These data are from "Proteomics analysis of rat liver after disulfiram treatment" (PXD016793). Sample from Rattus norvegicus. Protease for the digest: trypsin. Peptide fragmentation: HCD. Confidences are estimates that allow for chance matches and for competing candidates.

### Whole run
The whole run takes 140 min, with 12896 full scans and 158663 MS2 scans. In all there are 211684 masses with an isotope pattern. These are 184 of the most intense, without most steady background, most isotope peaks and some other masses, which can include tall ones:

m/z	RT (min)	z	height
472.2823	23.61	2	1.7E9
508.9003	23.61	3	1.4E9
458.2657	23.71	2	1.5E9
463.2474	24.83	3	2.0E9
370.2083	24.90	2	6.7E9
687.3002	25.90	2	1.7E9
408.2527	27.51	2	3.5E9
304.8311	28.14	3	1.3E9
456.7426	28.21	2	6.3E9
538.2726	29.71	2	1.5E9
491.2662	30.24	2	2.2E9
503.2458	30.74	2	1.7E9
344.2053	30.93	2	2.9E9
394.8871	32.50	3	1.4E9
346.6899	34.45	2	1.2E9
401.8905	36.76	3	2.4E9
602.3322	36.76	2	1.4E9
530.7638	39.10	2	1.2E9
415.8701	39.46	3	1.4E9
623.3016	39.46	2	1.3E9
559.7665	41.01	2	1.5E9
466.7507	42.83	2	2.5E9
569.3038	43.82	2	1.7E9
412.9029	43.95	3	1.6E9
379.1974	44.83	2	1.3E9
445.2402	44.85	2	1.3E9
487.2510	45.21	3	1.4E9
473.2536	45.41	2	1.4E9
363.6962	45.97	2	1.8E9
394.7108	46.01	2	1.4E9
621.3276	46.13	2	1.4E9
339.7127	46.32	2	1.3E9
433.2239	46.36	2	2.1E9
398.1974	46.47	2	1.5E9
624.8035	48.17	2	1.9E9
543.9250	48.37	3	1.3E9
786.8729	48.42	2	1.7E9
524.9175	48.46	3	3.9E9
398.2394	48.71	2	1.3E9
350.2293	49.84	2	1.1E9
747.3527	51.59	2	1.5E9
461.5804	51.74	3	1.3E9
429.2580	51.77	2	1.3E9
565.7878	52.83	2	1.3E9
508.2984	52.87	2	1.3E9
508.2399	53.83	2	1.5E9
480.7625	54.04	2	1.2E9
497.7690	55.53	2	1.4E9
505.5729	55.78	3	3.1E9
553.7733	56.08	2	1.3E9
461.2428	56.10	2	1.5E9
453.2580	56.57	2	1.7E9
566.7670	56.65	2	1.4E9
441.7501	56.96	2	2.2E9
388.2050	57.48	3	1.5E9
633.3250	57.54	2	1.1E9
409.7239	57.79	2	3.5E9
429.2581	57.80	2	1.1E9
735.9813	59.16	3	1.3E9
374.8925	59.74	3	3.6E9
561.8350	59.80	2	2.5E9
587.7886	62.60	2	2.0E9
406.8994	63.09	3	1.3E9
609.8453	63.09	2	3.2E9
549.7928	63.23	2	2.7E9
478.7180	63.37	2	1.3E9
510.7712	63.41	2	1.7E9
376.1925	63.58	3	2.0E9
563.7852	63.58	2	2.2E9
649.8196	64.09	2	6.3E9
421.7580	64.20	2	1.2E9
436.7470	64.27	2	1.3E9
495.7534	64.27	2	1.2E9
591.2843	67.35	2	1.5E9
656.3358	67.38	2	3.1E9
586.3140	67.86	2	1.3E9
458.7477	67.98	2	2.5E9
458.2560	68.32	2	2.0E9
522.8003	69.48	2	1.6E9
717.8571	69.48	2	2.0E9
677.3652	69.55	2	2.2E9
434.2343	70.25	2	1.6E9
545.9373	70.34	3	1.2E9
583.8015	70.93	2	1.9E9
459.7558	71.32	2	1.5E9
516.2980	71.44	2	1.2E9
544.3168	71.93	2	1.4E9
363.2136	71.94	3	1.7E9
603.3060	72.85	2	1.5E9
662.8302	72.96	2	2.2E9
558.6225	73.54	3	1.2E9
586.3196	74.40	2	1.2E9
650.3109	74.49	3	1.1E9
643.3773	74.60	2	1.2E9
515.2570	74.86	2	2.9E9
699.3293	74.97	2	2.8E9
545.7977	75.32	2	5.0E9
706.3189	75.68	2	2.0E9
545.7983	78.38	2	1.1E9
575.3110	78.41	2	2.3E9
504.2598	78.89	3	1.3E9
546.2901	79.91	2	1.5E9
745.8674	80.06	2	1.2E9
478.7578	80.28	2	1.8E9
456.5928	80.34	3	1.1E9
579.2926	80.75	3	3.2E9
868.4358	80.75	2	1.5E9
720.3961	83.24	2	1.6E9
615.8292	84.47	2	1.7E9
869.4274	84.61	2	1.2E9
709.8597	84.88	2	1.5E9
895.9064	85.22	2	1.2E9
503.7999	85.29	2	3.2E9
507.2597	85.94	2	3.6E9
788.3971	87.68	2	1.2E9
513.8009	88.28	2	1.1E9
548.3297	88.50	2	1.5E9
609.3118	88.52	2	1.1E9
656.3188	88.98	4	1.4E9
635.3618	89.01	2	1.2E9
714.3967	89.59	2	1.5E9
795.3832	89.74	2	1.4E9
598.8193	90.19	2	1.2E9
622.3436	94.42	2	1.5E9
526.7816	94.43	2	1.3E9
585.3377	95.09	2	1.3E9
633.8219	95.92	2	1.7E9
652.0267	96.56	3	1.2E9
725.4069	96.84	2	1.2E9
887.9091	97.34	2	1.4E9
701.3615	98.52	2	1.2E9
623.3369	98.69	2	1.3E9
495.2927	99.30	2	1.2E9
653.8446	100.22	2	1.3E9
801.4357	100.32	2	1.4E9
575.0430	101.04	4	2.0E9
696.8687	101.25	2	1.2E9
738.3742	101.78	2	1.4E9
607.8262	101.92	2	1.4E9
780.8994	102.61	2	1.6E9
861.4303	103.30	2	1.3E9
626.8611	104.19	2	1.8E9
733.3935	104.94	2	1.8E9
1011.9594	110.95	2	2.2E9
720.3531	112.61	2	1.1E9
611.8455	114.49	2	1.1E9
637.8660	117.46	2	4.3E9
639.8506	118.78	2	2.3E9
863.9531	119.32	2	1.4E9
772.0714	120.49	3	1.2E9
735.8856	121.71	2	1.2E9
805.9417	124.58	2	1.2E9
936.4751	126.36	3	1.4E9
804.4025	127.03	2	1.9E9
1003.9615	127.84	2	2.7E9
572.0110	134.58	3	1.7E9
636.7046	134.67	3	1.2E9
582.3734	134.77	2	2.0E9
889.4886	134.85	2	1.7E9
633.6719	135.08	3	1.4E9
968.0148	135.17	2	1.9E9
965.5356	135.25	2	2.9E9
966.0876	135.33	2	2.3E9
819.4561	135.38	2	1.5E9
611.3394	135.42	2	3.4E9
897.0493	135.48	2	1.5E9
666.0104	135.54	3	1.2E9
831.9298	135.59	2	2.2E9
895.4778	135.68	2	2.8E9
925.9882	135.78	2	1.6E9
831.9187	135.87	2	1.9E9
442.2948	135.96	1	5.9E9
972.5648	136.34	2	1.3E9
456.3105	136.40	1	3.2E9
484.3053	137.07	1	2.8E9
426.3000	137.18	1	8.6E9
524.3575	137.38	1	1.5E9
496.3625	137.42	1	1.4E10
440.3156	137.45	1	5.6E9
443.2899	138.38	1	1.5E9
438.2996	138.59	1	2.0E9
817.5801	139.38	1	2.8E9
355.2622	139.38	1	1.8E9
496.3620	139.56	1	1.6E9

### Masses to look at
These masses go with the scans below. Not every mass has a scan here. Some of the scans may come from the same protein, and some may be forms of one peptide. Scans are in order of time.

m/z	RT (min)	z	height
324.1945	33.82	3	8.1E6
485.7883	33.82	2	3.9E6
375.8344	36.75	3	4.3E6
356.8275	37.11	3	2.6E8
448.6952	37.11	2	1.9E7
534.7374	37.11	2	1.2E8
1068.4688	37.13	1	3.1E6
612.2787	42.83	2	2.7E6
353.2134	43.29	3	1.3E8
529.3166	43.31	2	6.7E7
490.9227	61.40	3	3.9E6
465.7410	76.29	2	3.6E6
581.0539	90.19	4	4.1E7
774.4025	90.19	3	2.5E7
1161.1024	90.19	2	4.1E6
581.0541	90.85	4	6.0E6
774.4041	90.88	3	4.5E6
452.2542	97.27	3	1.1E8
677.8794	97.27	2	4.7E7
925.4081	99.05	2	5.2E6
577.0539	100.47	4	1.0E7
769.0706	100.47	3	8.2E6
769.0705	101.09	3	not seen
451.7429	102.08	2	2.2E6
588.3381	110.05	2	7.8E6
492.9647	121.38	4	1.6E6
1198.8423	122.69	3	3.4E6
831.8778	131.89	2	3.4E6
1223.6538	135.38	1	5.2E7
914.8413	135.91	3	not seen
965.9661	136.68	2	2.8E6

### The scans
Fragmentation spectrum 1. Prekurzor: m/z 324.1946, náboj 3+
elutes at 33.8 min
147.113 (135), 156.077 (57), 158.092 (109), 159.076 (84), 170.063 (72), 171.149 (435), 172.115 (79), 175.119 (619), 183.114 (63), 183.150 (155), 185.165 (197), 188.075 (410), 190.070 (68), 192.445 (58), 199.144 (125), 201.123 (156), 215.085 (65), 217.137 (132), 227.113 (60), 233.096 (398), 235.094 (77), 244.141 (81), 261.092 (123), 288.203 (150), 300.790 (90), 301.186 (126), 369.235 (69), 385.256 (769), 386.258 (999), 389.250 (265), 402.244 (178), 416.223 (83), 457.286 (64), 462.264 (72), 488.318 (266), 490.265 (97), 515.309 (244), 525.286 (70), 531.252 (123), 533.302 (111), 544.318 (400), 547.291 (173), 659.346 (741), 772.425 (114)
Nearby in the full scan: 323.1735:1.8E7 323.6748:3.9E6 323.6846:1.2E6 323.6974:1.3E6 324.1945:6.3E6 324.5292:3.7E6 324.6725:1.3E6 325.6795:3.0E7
Top hit: VVLDSRPGK [near certain]
Source protein: Prostaglandin reductase 2 (Ptgr2, Q5BK81)
Annotation:
y6: 659.346
a2: 171.149
y5: 544.318
y1: 147.113
y3: 301.186
b2: 199.144
y7: 772.425
y4: 457.286

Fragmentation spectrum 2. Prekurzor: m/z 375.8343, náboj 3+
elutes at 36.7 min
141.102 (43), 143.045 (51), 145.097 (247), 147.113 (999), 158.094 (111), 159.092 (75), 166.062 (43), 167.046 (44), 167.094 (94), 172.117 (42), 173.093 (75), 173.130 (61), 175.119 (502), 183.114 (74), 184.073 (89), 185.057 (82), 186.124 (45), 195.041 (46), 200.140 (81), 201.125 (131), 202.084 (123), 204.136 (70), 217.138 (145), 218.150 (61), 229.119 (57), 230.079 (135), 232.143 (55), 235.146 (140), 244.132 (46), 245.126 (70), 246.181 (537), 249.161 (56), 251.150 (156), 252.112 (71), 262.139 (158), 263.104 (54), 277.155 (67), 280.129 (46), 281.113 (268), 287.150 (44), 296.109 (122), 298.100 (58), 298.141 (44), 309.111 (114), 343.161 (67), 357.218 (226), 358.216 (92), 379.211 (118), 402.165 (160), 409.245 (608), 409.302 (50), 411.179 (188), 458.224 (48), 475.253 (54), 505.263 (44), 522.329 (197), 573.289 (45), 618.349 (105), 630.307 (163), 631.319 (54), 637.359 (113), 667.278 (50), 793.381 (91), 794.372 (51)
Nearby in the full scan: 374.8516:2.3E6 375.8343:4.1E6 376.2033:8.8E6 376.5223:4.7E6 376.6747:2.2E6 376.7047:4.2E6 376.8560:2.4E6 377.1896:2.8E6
Top hit: TAC[Carbamidomethyl]YGH[Carbamidomethyl]FGR [very likely]
Source protein: S-adenosylmethionine synthase isoform type-1 (Mat1a, P13444)
Annotation:
y1: 175.119
a2: 145.097
y5: 630.307
y3: 379.211
y1-NH3: 158.094
y6: 793.381
b2: 173.093
y2: 232.143
y4: 573.289
y4++: 287.150

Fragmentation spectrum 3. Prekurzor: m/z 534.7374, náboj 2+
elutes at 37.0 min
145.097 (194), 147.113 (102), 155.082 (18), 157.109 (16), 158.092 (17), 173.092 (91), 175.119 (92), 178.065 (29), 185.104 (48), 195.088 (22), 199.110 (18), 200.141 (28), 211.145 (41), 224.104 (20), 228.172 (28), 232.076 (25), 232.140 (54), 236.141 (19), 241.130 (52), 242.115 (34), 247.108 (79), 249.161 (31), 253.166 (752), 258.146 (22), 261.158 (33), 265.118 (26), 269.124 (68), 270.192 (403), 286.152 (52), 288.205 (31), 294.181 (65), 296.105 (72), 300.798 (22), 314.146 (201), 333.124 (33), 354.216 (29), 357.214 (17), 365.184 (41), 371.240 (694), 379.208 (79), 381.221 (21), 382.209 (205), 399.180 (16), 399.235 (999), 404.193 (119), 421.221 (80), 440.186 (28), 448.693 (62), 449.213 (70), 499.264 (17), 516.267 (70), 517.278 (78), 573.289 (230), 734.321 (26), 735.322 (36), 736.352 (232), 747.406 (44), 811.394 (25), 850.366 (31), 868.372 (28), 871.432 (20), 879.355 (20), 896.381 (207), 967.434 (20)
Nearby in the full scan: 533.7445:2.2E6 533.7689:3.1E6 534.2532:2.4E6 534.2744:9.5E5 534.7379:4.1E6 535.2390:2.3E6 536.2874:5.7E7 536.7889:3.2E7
Compared with scan 2, the neutral mass is about 57.02 Da lighter. The peaks in common include that scan's b2, y1, y2 and y3. Moved by the same mass: scan 2's y4 to 516.267, y5 to 573.289, y6 to 736.352.
Top hit: TAC[Carbamidomethyl]YGHFGR [near certain]
Source protein: S-adenosylmethionine synthase isoform type-1 (Mat1a, P13444)
Annotation:
y6: 736.352
y5: 573.289
y7: 896.381
a2: 145.097
y1: 175.119
b2: 173.092
y3: 379.208
y4: 516.267
y7++: 448.693
y2: 232.140
b3: 333.124
y7-NH3++: 440.186
y7-NH3: 879.355
b2-H2O: 155.082
y1-NH3: 158.092
int. GHFG: 399.180
y1-H2O: 157.109

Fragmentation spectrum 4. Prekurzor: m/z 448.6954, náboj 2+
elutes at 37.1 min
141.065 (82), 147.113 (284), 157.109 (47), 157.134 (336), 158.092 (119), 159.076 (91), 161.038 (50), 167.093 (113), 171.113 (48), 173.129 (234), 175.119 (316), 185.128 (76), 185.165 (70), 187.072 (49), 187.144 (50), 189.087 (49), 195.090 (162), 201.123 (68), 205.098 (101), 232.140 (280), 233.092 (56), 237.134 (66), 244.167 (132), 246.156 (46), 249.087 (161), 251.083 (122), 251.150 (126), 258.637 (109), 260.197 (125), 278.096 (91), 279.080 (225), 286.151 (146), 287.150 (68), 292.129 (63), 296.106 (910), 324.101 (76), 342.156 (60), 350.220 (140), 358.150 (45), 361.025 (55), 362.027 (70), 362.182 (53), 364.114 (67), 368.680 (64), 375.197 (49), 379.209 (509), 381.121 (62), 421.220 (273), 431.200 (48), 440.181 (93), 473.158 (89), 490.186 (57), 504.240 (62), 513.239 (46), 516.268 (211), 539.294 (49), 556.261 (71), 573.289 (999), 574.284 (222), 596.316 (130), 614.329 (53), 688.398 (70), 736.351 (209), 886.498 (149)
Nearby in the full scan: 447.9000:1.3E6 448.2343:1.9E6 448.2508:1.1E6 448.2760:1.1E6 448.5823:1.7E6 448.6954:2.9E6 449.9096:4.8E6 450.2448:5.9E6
Relative to scan 3, the neutral mass is about 172.08 Da lighter. The two peak together, so the shorter may have broken off the longer in the ion source. The peaks in common include that scan's y1, y2, y3, y4, y5 and y6.
Top hit: C[Carbamidomethyl]YGHFGR [near certain]
Source protein: S-adenosylmethionine synthase isoform type-1 (Mat1a, P13444)
Annotation:
y5: 573.289
a2: 296.106
y3: 379.209
y1: 175.119
y2: 232.140
y4: 516.268
y6: 736.351
int. GH: 195.090
y1-NH3: 158.092
int. GH-CO: 167.093
y4++: 258.637
int. FG: 205.098
precursor-NH3++: 440.181
b2: 324.101
y5-NH3: 556.261
y5++: 287.150
y6++: 368.680
b3: 381.121
int. GHF: 342.156
y3-NH3: 362.182
y1-H2O: 157.109
int. YGH: 358.150

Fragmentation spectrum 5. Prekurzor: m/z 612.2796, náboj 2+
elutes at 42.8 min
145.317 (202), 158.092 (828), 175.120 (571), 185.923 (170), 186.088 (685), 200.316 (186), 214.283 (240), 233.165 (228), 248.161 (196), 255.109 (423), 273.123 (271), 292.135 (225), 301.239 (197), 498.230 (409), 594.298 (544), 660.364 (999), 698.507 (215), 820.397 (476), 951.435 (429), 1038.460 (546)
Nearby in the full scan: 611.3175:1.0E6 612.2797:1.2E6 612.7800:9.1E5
Top hit: NASMC[Carbamidomethyl]PVSTTR [near certain]
Source protein: Caspase-7 (Casp7, A6JI19)
Annotation:
y6: 660.364
a2: 158.092
b2: 186.088
y1: 175.120
y9: 1038.460
y7: 820.397
y8: 951.435
b3-H2O: 255.109
b3: 273.123

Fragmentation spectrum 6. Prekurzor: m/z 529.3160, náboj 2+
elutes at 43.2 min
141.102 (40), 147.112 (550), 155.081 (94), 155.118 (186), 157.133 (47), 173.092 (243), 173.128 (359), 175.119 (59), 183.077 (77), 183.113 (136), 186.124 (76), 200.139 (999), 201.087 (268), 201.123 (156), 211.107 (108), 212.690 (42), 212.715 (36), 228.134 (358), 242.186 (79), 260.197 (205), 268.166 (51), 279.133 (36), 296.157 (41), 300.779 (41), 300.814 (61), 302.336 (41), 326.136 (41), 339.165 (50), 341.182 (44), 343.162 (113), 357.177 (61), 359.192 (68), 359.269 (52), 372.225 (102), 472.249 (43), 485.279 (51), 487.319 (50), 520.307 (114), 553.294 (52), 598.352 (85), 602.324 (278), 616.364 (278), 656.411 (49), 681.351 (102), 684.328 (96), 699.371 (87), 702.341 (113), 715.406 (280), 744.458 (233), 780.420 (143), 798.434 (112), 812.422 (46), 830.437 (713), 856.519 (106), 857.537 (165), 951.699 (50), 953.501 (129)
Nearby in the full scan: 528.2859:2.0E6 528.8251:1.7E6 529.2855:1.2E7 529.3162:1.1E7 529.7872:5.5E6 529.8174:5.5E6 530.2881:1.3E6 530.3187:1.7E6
Top hit: EALKEQVIK [near certain]
Source protein: S-adenosylmethionine synthase isoform type-1 (Mat1a, P13444)
Annotation:
y1: 147.112
y5: 616.364
b2: 201.087
a2: 173.092
y6: 744.458
y2: 260.197
y7: 857.537
b7-H2O: 780.420
precursor-H2O++: 520.307
b7: 798.434
b6-H2O: 681.351
b6: 699.371
y5-H2O: 598.352
y2-H2O: 242.186
b2-H2O: 183.077
int. EQV: 357.177
b5-H2O: 553.294
y3: 359.269
y4: 487.319
int. EQV-H2O: 339.165
b6-H2O++: 341.182
b3-H2O: 296.157
Likely interfering peptide: NLDISRPDK, 2+, precursor 529.29. Ions: b2 228.134, b3 343.162, y3 359.192, y5 602.324, y6 715.406, y7 830.437

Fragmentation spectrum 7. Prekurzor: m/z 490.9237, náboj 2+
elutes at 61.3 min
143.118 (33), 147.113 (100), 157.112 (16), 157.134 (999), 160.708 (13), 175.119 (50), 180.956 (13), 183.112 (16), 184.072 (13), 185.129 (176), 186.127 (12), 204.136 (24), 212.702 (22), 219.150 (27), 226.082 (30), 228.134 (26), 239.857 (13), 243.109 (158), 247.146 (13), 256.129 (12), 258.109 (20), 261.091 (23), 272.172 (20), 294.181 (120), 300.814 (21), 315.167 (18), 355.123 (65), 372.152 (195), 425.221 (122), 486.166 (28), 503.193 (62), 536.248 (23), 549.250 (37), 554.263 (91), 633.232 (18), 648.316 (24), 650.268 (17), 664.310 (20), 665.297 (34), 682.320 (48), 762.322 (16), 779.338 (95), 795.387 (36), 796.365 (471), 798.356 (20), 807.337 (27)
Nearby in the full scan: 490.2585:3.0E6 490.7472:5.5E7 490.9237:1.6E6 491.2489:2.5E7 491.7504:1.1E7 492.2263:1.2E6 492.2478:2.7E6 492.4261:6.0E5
Top hit: none found

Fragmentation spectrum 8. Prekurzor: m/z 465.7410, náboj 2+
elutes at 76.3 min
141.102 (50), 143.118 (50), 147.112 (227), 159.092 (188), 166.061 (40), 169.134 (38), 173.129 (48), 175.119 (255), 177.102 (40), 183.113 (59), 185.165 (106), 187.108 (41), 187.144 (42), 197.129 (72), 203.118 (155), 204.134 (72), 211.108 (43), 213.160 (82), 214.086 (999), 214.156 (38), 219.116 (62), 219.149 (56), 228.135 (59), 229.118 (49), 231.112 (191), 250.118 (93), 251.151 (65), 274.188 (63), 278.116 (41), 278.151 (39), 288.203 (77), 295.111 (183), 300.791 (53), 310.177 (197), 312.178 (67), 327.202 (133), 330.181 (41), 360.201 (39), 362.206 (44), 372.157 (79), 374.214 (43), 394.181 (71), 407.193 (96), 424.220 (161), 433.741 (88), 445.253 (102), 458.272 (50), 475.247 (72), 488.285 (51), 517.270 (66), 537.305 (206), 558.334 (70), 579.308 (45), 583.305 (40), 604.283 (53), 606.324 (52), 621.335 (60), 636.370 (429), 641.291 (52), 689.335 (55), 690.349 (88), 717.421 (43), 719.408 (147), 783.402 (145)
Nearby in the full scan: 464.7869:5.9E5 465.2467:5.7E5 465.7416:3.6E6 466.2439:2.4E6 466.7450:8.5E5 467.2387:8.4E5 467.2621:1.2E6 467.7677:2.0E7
Top hit: FM[Oxidation]VLNYK [near certain]
Source protein: Prostaglandin reductase 2 (Ptgr2, Q5BK81)
Annotation:
y5: 636.370
y1: 147.112
y4: 537.305
y2: 310.177
b2-CH4SO: 231.112
b2: 295.111
y3: 424.220
y6-CH4SO: 719.408
y6: 783.402
int. VLN: 327.202
y3-NH3: 407.193
precursor-CH4SO++: 433.741
b3: 394.181
b5-NH3: 604.283
b3-CH4SO: 330.181

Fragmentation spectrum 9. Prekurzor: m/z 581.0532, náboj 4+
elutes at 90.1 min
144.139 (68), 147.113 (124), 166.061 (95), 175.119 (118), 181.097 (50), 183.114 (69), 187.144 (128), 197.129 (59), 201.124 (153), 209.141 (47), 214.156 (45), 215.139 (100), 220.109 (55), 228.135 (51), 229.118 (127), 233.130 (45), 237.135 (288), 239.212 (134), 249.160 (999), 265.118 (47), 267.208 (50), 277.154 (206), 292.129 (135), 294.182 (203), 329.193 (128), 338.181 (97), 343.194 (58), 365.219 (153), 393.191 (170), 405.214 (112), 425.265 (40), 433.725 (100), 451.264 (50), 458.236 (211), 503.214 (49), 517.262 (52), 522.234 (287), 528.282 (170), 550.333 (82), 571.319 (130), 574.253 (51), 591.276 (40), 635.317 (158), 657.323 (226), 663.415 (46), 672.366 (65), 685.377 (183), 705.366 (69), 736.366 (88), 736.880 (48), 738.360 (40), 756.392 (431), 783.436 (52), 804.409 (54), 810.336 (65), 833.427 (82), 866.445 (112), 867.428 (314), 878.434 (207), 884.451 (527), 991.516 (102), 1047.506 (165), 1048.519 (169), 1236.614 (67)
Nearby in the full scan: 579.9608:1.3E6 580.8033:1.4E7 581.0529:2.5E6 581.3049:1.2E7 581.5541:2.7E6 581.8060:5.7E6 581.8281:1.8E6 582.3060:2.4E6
Top hit: VHTIVISVQHNEDITLEAM[Oxidation]R [near certain]
Source protein: S-adenosylmethionine synthase isoform type-1 (Mat1a, P13444)
Annotation:
b2: 237.135
y4: 522.234
y4-CH4SO: 458.236
y3: 393.191
y5: 635.317
y5-CH4SO: 571.319
y3-CH4SO: 329.193
y1: 175.119
b18-H2O++: 991.516
b3: 338.181
y6: 736.366
b5: 550.333
y6-CH4SO: 672.366
b4: 451.264
b13++: 736.880
a2: 209.141
b6: 663.415
b8++: 425.265

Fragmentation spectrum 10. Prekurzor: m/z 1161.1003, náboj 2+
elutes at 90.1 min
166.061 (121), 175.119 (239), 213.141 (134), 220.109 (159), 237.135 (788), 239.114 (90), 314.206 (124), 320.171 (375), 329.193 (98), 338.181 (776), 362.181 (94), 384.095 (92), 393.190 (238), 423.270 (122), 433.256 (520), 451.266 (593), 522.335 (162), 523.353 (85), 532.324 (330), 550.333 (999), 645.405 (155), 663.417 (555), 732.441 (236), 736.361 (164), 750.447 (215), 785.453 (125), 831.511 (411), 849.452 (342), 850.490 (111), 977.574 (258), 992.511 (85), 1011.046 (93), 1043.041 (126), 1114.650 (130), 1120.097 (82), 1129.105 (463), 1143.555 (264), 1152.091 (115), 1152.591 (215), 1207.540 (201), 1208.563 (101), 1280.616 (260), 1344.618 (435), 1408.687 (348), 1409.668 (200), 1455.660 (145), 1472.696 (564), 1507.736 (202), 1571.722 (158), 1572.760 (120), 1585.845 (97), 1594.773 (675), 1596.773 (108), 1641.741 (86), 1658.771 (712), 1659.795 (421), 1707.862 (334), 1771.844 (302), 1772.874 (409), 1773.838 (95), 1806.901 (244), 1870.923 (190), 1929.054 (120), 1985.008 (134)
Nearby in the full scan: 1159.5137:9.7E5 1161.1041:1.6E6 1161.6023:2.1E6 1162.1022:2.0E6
The same neutral mass as scan 9, in a different charge state and at about the same time. Shared peaks include that scan's b2, b3, b4, b5, b6, y1, y3 and y6.
Top hit: VHTIVISVQHNEDITLEAM[Oxidation]R [near certain]
Source protein: S-adenosylmethionine synthase isoform type-1 (Mat1a, P13444)
Annotation:
b5: 550.333
b2: 237.135
b3: 338.181
y14: 1658.771
y14-CH4SO: 1594.773
b4: 451.266
y12: 1472.696
b6: 663.417
b4-H2O: 433.256
y11: 1344.618
b8-H2O: 831.511
b3-H2O: 320.171
y12-CH4SO: 1408.687
y7: 849.452
y15-CH4SO: 1707.862
b5-H2O: 532.324
y15: 1771.844
y10-CH4SO: 1143.555
y11-CH4SO: 1280.616
b9: 977.574
y1: 175.119
y3: 393.190
b7-H2O: 732.441
precursor-NH3++: 1152.591
b7: 750.447
y13-CH4SO: 1507.736
y10: 1207.540
y16: 1870.923
y6: 736.361
a5: 522.335
y13: 1571.722
b6-H2O: 645.405
y12-NH3: 1455.660
b10: 1114.650
y18++: 1043.041
y7-CH4SO: 785.453
int. TIV: 314.206
a4: 423.270
precursor-H2O++: 1152.091
y3-CH4SO: 329.193
b14: 1585.845
int. HT: 239.114
y14-NH3: 1641.741
y17++: 992.511

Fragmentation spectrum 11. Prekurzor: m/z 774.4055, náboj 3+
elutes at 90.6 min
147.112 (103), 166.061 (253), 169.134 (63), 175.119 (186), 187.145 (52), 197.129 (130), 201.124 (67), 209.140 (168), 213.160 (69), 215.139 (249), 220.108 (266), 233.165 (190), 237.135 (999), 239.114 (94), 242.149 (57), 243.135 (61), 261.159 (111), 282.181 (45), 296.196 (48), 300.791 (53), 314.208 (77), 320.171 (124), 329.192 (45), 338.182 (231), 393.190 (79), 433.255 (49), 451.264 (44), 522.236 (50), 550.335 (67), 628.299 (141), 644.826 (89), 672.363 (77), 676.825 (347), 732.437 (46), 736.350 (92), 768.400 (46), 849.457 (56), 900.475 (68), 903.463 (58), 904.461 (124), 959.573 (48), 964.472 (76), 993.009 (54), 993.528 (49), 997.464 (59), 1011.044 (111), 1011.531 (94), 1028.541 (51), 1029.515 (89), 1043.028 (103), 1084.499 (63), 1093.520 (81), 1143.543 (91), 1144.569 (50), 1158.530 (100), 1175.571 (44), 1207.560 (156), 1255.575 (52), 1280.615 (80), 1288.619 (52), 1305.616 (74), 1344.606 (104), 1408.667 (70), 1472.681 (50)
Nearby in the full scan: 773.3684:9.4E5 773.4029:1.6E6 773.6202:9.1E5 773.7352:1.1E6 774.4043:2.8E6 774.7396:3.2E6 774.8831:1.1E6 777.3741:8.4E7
Same neutral mass as scan 10, in a different charge state and at about the same time. Recurring here: scan 10's b5, y1, y3, y7, y10, y11, y12 and y18++.
Top hit: VHTIVISVQHNEDITLEAM[Oxidation]R [near certain]
Source protein: S-adenosylmethionine synthase isoform type-1 (Mat1a, P13444)
Annotation:
b2: 237.135
int. TI: 215.139
b3: 338.182
y1: 175.119
a2: 209.140
y10: 1207.560
int. TI-H2O: 197.129
b3-H2O: 320.171
y11: 1344.606
y18++: 1043.028
int. HT: 239.114
y9-CH4SO: 1029.515
y9: 1093.520
y11-CH4SO: 1280.615
y3: 393.190
int. TIV: 314.208
y6-CH4SO: 672.363
y8: 964.472
int. IV: 213.160
b16++: 900.475
b5: 550.335
int. IS: 201.124
int. LE: 243.135
y7: 849.457
int. TI-CO: 187.145
y4: 522.236
y12: 1472.681
b4-H2O: 433.255
b9-H2O: 959.573
int. TIV-H2O: 296.196
b7-H2O: 732.437
precursor-H2O+++: 768.400
y3-CH4SO: 329.192
b4: 451.264

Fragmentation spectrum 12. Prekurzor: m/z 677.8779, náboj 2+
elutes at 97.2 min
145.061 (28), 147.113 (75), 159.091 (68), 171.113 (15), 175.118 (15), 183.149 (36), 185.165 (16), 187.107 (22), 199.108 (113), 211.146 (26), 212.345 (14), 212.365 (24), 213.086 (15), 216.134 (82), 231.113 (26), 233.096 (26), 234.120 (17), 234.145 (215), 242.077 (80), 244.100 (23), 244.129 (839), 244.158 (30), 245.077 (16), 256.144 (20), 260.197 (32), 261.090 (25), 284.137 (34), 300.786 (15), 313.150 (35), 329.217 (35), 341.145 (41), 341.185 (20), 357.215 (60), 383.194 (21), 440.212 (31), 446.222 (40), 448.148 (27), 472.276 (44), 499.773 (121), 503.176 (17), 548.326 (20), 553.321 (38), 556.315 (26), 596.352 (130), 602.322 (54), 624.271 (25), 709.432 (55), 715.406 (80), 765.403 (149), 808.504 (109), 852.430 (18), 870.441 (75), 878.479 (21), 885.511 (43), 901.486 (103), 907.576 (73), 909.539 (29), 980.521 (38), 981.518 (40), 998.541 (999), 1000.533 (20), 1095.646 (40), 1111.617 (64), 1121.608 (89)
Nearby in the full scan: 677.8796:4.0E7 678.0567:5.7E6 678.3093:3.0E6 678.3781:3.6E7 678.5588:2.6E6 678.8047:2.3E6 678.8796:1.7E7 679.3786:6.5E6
Top hit: SGVLPWLRPDSK [near certain]
Source protein: S-adenosylmethionine synthase isoform type-1 (Mat1a, P13444)
Annotation:
y8: 998.541
b3: 244.129
y2: 234.145
int. PWLRPD: 765.403
y8++: 499.773
y7: 901.486
b10: 1121.608
a3: 216.134
y6: 715.406
y1: 147.113
Imm-W: 159.091
y9: 1111.617
b4: 357.215
y5: 602.322
y8-NH3: 981.518
y4: 446.222
int. PWLR: 553.321
y8-H2O: 980.521
int. LP-CO: 183.149
a4: 329.217
int. PW: 284.137
b8: 909.539
b2: 145.061
y9++: 556.315
int. LP: 211.146
int. PW-CO: 256.144
int. PD: 213.086

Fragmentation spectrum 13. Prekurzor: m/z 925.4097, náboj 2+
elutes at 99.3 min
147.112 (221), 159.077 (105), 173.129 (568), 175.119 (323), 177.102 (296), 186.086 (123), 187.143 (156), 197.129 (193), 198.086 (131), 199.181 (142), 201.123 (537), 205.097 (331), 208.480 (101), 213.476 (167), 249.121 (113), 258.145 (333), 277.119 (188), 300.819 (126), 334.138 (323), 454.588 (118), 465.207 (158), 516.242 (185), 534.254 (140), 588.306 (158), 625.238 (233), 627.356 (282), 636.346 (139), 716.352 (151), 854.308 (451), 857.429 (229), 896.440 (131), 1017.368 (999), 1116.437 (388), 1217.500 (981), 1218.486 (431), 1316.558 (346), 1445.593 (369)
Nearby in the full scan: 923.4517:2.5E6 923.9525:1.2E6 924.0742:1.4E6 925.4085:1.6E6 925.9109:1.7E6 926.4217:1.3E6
Top hit: SLGFEVTVYNDC[Carbamidomethyl]SC[Carbamidomethyl]AK [near certain]
Source protein: Caspase-7 (Casp7, A6JI19)
Annotation:
y8: 1017.368
y10: 1217.500
a2: 173.129
b2: 201.123
y7: 854.308
y9: 1116.437
y12: 1445.593
y11: 1316.558
b3: 258.145
int. GF: 205.097
int. GFE: 334.138
int. GF-CO: 177.102
y5: 625.238
y1: 147.112
int. FE: 277.119
b5-H2O: 516.242
y4: 465.207
b7-H2O: 716.352
b5: 534.254
int. FE-CO: 249.121

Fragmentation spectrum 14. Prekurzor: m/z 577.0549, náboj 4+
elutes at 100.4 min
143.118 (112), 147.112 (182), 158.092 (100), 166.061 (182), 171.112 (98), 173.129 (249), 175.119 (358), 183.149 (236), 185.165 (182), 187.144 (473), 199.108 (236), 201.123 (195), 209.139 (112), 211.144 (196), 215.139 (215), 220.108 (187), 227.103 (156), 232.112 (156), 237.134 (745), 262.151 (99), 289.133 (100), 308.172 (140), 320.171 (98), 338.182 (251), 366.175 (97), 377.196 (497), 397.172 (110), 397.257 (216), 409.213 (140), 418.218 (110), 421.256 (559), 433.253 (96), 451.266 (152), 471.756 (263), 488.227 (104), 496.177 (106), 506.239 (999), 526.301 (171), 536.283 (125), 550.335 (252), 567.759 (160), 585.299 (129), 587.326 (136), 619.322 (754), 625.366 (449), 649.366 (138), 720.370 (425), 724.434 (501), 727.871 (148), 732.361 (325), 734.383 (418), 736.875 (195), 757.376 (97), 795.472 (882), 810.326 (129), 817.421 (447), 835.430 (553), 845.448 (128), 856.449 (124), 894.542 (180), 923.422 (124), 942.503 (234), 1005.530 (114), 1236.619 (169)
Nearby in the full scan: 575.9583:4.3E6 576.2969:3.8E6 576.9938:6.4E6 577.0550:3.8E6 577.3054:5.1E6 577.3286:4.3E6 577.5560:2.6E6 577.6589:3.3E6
Against scan 9, this peptide measures about 15.99 Da lighter. Recurring here: that scan's b2, b3, b4, b5, b13++ and y1. Shifted by that mass: that scan's y3 to 377.196, y4 to 506.239, y5 to 619.322, y6 to 720.370.
Top hit: VHTIVISVQHNEDITLEAMR [near certain]
Source protein: S-adenosylmethionine synthase isoform type-1 (Mat1a, P13444)
Annotation:
y4: 506.239
y5: 619.322
b2: 237.134
b15-NH3++: 835.430
y3: 377.196
y6: 720.370
y1: 175.119
b5: 550.335
b3: 338.182
b13++: 736.875
b4: 451.266
b13-H2O++: 727.871
a2: 209.139
int. HNED: 496.177
y4-H2O: 488.227
y2-NH3: 289.133
y1-NH3: 158.092
b3-H2O: 320.171
b4-H2O: 433.253
Likely interfering peptide: HGLLPSETVAVVEHIK, 3+, precursor 576.99. Ions: y1 147.112, b3 308.172, y3 397.257, b4 421.256, y4 526.301, y5 625.366, y6 724.434, b7 734.383, y7 795.472, y8 894.542, b10 1005.530

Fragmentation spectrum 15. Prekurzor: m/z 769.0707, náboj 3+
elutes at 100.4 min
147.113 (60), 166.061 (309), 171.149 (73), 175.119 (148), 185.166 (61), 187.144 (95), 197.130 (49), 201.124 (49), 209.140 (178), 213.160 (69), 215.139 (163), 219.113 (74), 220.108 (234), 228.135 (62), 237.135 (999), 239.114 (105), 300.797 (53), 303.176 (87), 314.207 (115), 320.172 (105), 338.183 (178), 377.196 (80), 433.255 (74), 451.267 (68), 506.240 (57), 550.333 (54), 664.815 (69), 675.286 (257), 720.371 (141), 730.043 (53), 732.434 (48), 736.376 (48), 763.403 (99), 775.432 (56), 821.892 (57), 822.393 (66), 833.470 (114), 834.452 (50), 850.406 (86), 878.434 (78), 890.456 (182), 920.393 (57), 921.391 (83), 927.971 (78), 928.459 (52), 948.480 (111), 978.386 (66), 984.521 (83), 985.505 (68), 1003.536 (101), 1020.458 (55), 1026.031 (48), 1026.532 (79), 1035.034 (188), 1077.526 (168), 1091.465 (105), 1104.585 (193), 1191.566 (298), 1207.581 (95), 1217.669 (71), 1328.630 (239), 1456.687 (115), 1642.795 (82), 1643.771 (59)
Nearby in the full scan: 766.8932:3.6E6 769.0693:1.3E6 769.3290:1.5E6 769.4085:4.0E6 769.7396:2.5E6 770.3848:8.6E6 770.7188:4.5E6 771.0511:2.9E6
The same neutral mass as scan 14, at another charge and at about the same time. Recurring here: that scan's b2, b3, b4, b5, y1, y3, y4 and y6.
Top hit: VHTIVISVQHNEDITLEAMR [near certain]
Source protein: S-adenosylmethionine synthase isoform type-1 (Mat1a, P13444)
Annotation:
b2: 237.135
y10: 1191.566
y11: 1328.630
y18++: 1035.034
b3: 338.183
a2: 209.140
y9: 1077.526
int. TI: 215.139
y1: 175.119
y6: 720.371
y12: 1456.687
int. TIV: 314.207
y8: 948.480
b3-H2O: 320.172
int. HT: 239.114
precursor-NH3+++: 763.403
int. TI-CO: 187.144
y17++: 984.521
y14: 1642.795
y3: 377.196
y18-NH3++: 1026.532
y16++: 927.971
y15++: 878.434
b4-H2O: 433.255
y11++: 664.815
int. IV: 213.160
b4: 451.267
y14++ 13C: 822.393
int. VQ: 228.135
int. IV-CO: 185.166
y4: 506.240
y14++: 821.892
b5: 550.333
int. IS: 201.124
int. TI-H2O: 197.130
b7-H2O: 732.434
y18-H2O++: 1026.031

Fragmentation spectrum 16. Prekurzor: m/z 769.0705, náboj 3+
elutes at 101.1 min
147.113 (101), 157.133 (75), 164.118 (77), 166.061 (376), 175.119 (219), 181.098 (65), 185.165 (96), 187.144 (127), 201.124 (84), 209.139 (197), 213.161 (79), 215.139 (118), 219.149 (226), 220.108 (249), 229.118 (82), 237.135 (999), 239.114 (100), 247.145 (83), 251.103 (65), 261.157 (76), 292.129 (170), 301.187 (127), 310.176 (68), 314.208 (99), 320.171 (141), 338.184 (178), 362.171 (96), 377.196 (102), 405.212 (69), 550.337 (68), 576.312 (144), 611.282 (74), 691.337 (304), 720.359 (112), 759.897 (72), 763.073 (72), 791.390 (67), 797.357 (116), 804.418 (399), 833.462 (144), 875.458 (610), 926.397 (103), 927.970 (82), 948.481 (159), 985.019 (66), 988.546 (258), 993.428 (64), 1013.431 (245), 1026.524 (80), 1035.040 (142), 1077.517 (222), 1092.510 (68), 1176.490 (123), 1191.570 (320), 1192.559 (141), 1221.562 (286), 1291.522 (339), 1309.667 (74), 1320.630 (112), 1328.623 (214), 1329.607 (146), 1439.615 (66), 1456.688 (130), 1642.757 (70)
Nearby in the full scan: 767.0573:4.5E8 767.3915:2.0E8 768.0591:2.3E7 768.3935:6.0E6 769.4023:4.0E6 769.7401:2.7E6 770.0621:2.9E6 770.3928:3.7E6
Same precursor as scan 15. Recurring here: scan 15's y3, y8, y9, y10, y11, y12, y16++ and y18++.
Top hit: VHTIVISVQHNEDITLEAMR [near certain]
Source protein: S-adenosylmethionine synthase isoform type-1 (Mat1a, P13444)
Annotation:
b2: 237.135
y10: 1191.570
y9: 1077.517
y1: 175.119
y11: 1328.623
a2: 209.139
b3: 338.184
y8: 948.481
y7: 833.462
y18++: 1035.040
b3-H2O: 320.171
y12: 1456.688
y3: 377.196
int. TIV: 314.208
y16++: 927.970
y18-NH3++: 1026.524
precursor-H2O+++: 763.073
b5: 550.337
Likely interfering peptide: YQLEKEDSVEVLAIDNTSVR, 3+, precursor 770.06. Ions: b2 292.129, b3 405.212, y5 576.312, y6 691.337, b6 791.390, y7 804.418, y8 875.458, y9 988.546, b10 1221.562, b11 1320.630

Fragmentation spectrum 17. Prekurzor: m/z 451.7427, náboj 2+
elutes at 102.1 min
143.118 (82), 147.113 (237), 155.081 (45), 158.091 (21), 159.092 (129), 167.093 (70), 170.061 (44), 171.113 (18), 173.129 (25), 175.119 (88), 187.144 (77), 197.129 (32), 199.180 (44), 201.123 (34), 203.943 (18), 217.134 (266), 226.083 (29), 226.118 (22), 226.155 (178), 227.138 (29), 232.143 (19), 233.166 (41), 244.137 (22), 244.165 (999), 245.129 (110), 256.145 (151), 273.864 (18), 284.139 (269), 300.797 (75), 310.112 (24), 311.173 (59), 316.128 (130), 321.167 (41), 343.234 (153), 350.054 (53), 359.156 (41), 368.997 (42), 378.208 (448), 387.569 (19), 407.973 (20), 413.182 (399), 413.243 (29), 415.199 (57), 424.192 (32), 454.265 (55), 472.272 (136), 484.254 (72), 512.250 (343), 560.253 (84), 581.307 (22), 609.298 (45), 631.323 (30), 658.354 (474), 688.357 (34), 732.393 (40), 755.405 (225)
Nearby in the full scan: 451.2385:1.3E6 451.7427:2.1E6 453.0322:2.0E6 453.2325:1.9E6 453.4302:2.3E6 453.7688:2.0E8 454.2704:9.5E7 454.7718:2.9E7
Top hit: FPWEVPK [near certain]
Source protein: S-adenosylmethionine synthase isoform type-1 (Mat1a, P13444) (or a close relative)
Annotation:
y2: 244.165
y5: 658.354
y6++: 378.208
int. PWE: 413.182
int. PWEV: 512.250
int. PW: 284.139
a2: 217.134
y1: 147.113
y6: 755.405
y2-H2O: 226.155
y3: 343.234
int. PW-CO: 256.145
y4: 472.272
int. WE: 316.128
Imm-W: 159.092
b2: 245.129
b4: 560.253
int. WEV: 415.199
y4-H2O: 454.265
int. PWEVP: 609.298
y5-NH3++: 321.167
int. VP: 197.129
y2-NH3: 227.138

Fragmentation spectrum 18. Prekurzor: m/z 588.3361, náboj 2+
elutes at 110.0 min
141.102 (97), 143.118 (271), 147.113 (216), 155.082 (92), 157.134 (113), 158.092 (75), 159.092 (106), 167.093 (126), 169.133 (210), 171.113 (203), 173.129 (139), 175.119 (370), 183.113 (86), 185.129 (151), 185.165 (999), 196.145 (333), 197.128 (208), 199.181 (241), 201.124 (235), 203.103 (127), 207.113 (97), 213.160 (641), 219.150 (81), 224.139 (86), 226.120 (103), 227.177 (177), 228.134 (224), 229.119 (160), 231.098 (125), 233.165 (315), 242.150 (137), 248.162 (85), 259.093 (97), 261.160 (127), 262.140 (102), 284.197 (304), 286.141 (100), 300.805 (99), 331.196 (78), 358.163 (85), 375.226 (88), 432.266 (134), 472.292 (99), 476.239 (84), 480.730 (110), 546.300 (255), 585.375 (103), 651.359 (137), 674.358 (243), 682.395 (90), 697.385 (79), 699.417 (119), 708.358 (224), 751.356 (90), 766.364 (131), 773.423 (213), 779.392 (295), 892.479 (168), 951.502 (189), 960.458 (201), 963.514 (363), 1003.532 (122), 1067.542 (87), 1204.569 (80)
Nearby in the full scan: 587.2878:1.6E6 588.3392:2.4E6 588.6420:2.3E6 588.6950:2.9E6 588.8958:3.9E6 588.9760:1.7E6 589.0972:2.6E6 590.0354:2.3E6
Top hit: VLALAGFEVEK [near certain]
Source protein: Protein LZIC (Lzic, Q5PQN7)
Annotation:
a2: 185.165
b2: 213.160
y9: 963.514
b3: 284.197
y7: 779.392
y6: 708.358
y1: 147.113
y8: 892.479
int. LAG: 242.150
y3: 375.226
int. EVE: 358.163
Likely interfering peptide: IVGDLAQFM[Oxidation]VQNGLSR, 3+, precursor 588.64. Ions: y1 175.119, y5 546.300, y6 674.358, b7 697.385, y7 773.423

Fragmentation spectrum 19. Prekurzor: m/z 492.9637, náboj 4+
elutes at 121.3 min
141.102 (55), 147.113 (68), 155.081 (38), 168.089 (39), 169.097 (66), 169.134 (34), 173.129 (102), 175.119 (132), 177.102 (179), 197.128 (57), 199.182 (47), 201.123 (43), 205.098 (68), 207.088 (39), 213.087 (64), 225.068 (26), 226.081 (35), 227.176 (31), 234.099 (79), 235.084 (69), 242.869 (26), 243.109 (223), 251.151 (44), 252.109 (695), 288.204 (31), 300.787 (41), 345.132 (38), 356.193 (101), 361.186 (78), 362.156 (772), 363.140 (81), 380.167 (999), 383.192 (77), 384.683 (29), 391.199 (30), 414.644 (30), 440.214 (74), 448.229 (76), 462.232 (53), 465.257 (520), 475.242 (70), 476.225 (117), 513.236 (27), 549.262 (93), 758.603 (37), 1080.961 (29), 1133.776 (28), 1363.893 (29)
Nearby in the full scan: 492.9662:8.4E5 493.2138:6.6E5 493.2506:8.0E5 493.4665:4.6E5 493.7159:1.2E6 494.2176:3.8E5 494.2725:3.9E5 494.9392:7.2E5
Top hit: unknown

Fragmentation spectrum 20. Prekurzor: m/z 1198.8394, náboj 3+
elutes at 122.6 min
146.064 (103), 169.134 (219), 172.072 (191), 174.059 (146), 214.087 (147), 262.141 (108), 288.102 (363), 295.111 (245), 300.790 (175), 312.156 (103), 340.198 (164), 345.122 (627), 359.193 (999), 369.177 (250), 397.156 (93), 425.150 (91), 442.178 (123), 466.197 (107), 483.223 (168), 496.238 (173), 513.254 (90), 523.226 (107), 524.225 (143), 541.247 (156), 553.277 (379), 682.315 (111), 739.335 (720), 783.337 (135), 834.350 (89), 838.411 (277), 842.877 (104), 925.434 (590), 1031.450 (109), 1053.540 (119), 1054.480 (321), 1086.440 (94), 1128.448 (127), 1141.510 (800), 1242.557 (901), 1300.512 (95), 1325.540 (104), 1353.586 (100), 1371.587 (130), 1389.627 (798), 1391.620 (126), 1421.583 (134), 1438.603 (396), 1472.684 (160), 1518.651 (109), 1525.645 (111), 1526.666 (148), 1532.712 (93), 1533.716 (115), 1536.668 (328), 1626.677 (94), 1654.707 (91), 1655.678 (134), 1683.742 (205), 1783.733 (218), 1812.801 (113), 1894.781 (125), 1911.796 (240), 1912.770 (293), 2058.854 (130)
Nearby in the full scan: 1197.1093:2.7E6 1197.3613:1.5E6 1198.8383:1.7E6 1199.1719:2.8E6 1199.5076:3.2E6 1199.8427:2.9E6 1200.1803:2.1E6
Top hit: [Acetyl]-MNGPVDGLC[Carbamidomethyl]DHSLSEEGAFM[Oxidation]FTSESVGEGHPDK [near certain]
Source protein: S-adenosylmethionine synthase isoform type-1 (Mat1a, P13444)
Annotation:
y3: 359.193
y12: 1242.557
y11: 1141.510
y13: 1389.627
y7: 739.335
b3: 345.122
y9: 925.434
b13: 1438.603
y5: 553.277
b2: 288.102
y14: 1536.668
y10: 1054.480
y8: 838.411
int. GPVD: 369.177
int. FM[Oxidation]: 295.111
b18: 1911.796
b16: 1783.733
y15: 1683.742
int. NG: 172.072
b5: 541.247
b1: 174.059
b5-NH3: 524.225
b13-NH3: 1421.583
b19: 2058.854
b18-NH3: 1894.781
b4: 442.178
b14: 1525.645
y6: 682.315
y14-H2O: 1518.651
y2: 262.141
b5-H2O: 523.226
b12: 1325.540
int. PVD: 312.156
a1: 146.064
b15: 1654.707
b4-NH3: 425.150
a5: 513.254

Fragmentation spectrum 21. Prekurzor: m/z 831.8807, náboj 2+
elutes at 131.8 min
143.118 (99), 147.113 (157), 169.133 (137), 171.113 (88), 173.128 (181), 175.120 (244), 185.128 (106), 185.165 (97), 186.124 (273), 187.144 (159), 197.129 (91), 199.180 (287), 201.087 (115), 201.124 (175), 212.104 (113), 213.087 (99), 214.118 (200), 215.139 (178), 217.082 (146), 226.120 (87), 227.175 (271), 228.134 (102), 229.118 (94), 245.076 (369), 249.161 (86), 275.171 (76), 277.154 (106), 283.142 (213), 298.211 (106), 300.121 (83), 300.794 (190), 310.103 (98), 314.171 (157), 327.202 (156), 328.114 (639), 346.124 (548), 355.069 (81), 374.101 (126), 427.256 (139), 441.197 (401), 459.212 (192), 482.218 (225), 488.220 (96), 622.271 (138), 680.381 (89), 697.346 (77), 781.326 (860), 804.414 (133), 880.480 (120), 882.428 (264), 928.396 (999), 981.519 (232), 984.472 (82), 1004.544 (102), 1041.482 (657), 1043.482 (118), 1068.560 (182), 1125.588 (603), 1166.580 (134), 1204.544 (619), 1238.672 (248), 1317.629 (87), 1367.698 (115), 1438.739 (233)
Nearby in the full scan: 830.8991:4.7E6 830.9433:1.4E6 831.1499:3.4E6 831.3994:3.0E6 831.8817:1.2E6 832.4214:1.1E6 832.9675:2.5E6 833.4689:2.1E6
Top hit: DETLYIFPSDFC[Carbamidomethyl]R [near certain]
Source protein: Lysosome membrane protein 2 (Scarb2, P27615)
Annotation:
y7: 928.396
y6: 781.326
y8: 1041.482
b3-H2O: 328.114
y9: 1204.544
b3: 346.124
b4-H2O: 441.197
b2: 245.076
b7: 882.428
y1: 175.120
y3: 482.218
b4: 459.212
int. TL: 215.139
int. TL-CO: 187.144
a2: 217.082
b5: 622.271
int. LY: 277.154
int. TL-H2O: 197.129
y10: 1317.629
int. LY-CO: 249.161
int. PSD: 300.121

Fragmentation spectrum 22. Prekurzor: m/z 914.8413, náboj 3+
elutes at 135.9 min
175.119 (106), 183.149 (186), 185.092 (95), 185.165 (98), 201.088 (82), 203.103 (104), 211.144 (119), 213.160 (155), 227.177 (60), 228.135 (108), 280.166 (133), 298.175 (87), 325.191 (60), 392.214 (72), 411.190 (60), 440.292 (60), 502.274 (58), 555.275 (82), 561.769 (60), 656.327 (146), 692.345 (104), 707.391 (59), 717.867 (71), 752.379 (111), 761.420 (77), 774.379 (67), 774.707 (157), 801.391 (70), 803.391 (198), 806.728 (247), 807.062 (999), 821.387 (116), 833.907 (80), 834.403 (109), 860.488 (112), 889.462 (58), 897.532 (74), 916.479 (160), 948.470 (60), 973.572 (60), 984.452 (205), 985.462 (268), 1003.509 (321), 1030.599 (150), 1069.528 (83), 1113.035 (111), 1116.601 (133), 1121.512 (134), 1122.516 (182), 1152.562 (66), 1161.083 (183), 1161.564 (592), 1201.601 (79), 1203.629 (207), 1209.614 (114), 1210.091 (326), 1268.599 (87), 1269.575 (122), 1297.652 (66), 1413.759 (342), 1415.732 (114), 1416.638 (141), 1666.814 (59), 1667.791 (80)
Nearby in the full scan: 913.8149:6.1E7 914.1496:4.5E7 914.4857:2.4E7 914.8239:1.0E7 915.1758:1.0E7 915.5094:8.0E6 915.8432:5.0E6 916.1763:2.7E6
Top hit: VLVQVSYAIGVAEPLSISIFTYGTSK [near certain]
Source protein: S-adenosylmethionine synthase isoform type-1 (Mat1a, P13444)
Annotation:
y13: 1413.759
y9: 1003.509
y11: 1203.629
y7: 803.391
y8: 916.479
b2: 213.160
b10: 1030.599
y6: 656.327
int. PLS-H2O: 280.166
y10: 1116.601
b8: 860.488
int. GVA: 228.135
a2: 185.165
int. PLS: 298.175
y5: 555.275
y4: 392.214
b9: 973.572
b4: 440.292
y13++: 707.391

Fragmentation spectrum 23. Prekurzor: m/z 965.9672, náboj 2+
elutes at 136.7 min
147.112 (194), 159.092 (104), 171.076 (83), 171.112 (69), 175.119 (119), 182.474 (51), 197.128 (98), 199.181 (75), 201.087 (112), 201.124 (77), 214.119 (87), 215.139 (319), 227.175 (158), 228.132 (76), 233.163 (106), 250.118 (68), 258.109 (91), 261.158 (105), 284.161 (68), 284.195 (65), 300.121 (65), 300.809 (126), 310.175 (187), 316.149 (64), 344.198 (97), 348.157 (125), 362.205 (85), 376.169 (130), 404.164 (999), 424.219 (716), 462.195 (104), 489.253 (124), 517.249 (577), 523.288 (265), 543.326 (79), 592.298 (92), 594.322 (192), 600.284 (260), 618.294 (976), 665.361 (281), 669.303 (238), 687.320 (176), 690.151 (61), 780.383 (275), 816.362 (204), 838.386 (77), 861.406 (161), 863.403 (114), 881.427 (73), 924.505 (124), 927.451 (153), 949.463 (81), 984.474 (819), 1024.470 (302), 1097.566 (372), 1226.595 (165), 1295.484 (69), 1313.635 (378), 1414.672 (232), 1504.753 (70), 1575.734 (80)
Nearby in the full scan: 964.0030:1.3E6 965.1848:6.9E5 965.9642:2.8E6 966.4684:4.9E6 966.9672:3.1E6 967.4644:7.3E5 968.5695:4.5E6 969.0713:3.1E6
Top hit: C[Pyro-carbamidomethyl]LFLTSELGFDAAVNYK [likely]
Source protein: Prostaglandin reductase 2 (Ptgr2, Q5BK81), if the peptide is right
Annotation:
b3: 404.164
b5: 618.294
y9: 984.474
y3: 424.219
b4: 517.249
y12: 1313.635
y10: 1097.566
int. LT: 215.139
y6: 665.361
y7: 780.383
y4: 523.288
b5-H2O: 600.284
y13: 1414.672
b7-H2O: 816.362
y1: 147.112
y5: 594.322
y2: 310.175
b6-H2O: 687.320
y11: 1226.595
y8: 927.451
a3: 376.169
a4: 489.253
int. LF-CO: 233.163
int. LF: 261.158
int. LT-H2O: 197.128
int. FLT-H2O: 344.198
int. DAA: 258.109
int. VN: 214.119
int. FLT: 362.205
int. LG: 171.112

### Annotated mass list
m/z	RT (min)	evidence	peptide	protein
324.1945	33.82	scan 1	VVLDSRPGK	Ptgr2
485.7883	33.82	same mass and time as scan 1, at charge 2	VVLDSRPGK	Ptgr2
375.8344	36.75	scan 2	TAC[Carbamidomethyl]YGH[Carbamidomethyl]FGR	Mat1a
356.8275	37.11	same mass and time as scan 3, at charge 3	TAC[Carbamidomethyl]YGHFGR	Mat1a
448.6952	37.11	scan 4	C[Carbamidomethyl]YGHFGR	Mat1a
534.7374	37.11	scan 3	TAC[Carbamidomethyl]YGHFGR	Mat1a
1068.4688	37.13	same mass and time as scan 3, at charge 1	TAC[Carbamidomethyl]YGHFGR	Mat1a
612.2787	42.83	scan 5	NASMC[Carbamidomethyl]PVSTTR	Casp7
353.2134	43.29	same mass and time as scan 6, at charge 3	EALKEQVIK	Mat1a
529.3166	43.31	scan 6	EALKEQVIK	Mat1a
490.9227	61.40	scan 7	unknown	-
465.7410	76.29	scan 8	FM[Oxidation]VLNYK	Ptgr2
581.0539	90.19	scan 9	VHTIVISVQHNEDITLEAM[Oxidation]R	Mat1a
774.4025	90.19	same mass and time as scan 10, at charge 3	VHTIVISVQHNEDITLEAM[Oxidation]R	Mat1a
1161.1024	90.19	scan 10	VHTIVISVQHNEDITLEAM[Oxidation]R	Mat1a
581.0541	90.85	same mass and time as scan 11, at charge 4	VHTIVISVQHNEDITLEAM[Oxidation]R	Mat1a
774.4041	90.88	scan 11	VHTIVISVQHNEDITLEAM[Oxidation]R	Mat1a
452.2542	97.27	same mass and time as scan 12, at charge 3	SGVLPWLRPDSK	Mat1a
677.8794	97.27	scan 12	SGVLPWLRPDSK	Mat1a
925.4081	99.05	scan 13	SLGFEVTVYNDC[Carbamidomethyl]SC[Carbamidomethyl]AK	Casp7
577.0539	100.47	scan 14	VHTIVISVQHNEDITLEAMR	Mat1a
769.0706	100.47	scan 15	VHTIVISVQHNEDITLEAMR	Mat1a
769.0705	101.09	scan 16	VHTIVISVQHNEDITLEAMR	Mat1a
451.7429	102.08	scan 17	FPWEVPK	Mat1a (or a close relative)
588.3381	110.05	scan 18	VLALAGFEVEK	Lzic
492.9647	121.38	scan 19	unknown	-
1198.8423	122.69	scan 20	[Acetyl]-MNGPVDGLC[Carbamidomethyl]DHSLSEEGAFM[Oxidation]FTSESVGEGHPDK	Mat1a
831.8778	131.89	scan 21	DETLYIFPSDFC[Carbamidomethyl]R	Scarb2
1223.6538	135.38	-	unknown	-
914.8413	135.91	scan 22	VLVQVSYAIGVAEPLSISIFTYGTSK	Mat1a
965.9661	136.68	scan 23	C[Pyro-carbamidomethyl]LFLTSELGFDAAVNYK (uncertain)	Ptgr2, if the peptide is right

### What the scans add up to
- Scans 1 and 8: 2 peptides of Prostaglandin reductase 2 (Ptgr2, Q5BK81). These scans cover residues 6-14 and 287-293 of its 351 residues. Scan 23 may belong here too.
- Scans 2, 3, 4, 6, 9, 10, 11, 12, 14, 15, 16, 17, 20 and 22: 8 peptides of S-adenosylmethionine synthase isoform type-1 (Mat1a, P13444). These scans cover residues 1-33, 171-182, 201-229, 315-340, 376-384 and 387-393 of its 397 residues. 1 of the peptides could also come from a close relative.
- Scans 5 and 13: 2 peptides of Caspase-7 (Casp7, A6JI19). These scans cover residues 42-52 and 103-118 of its 303 residues.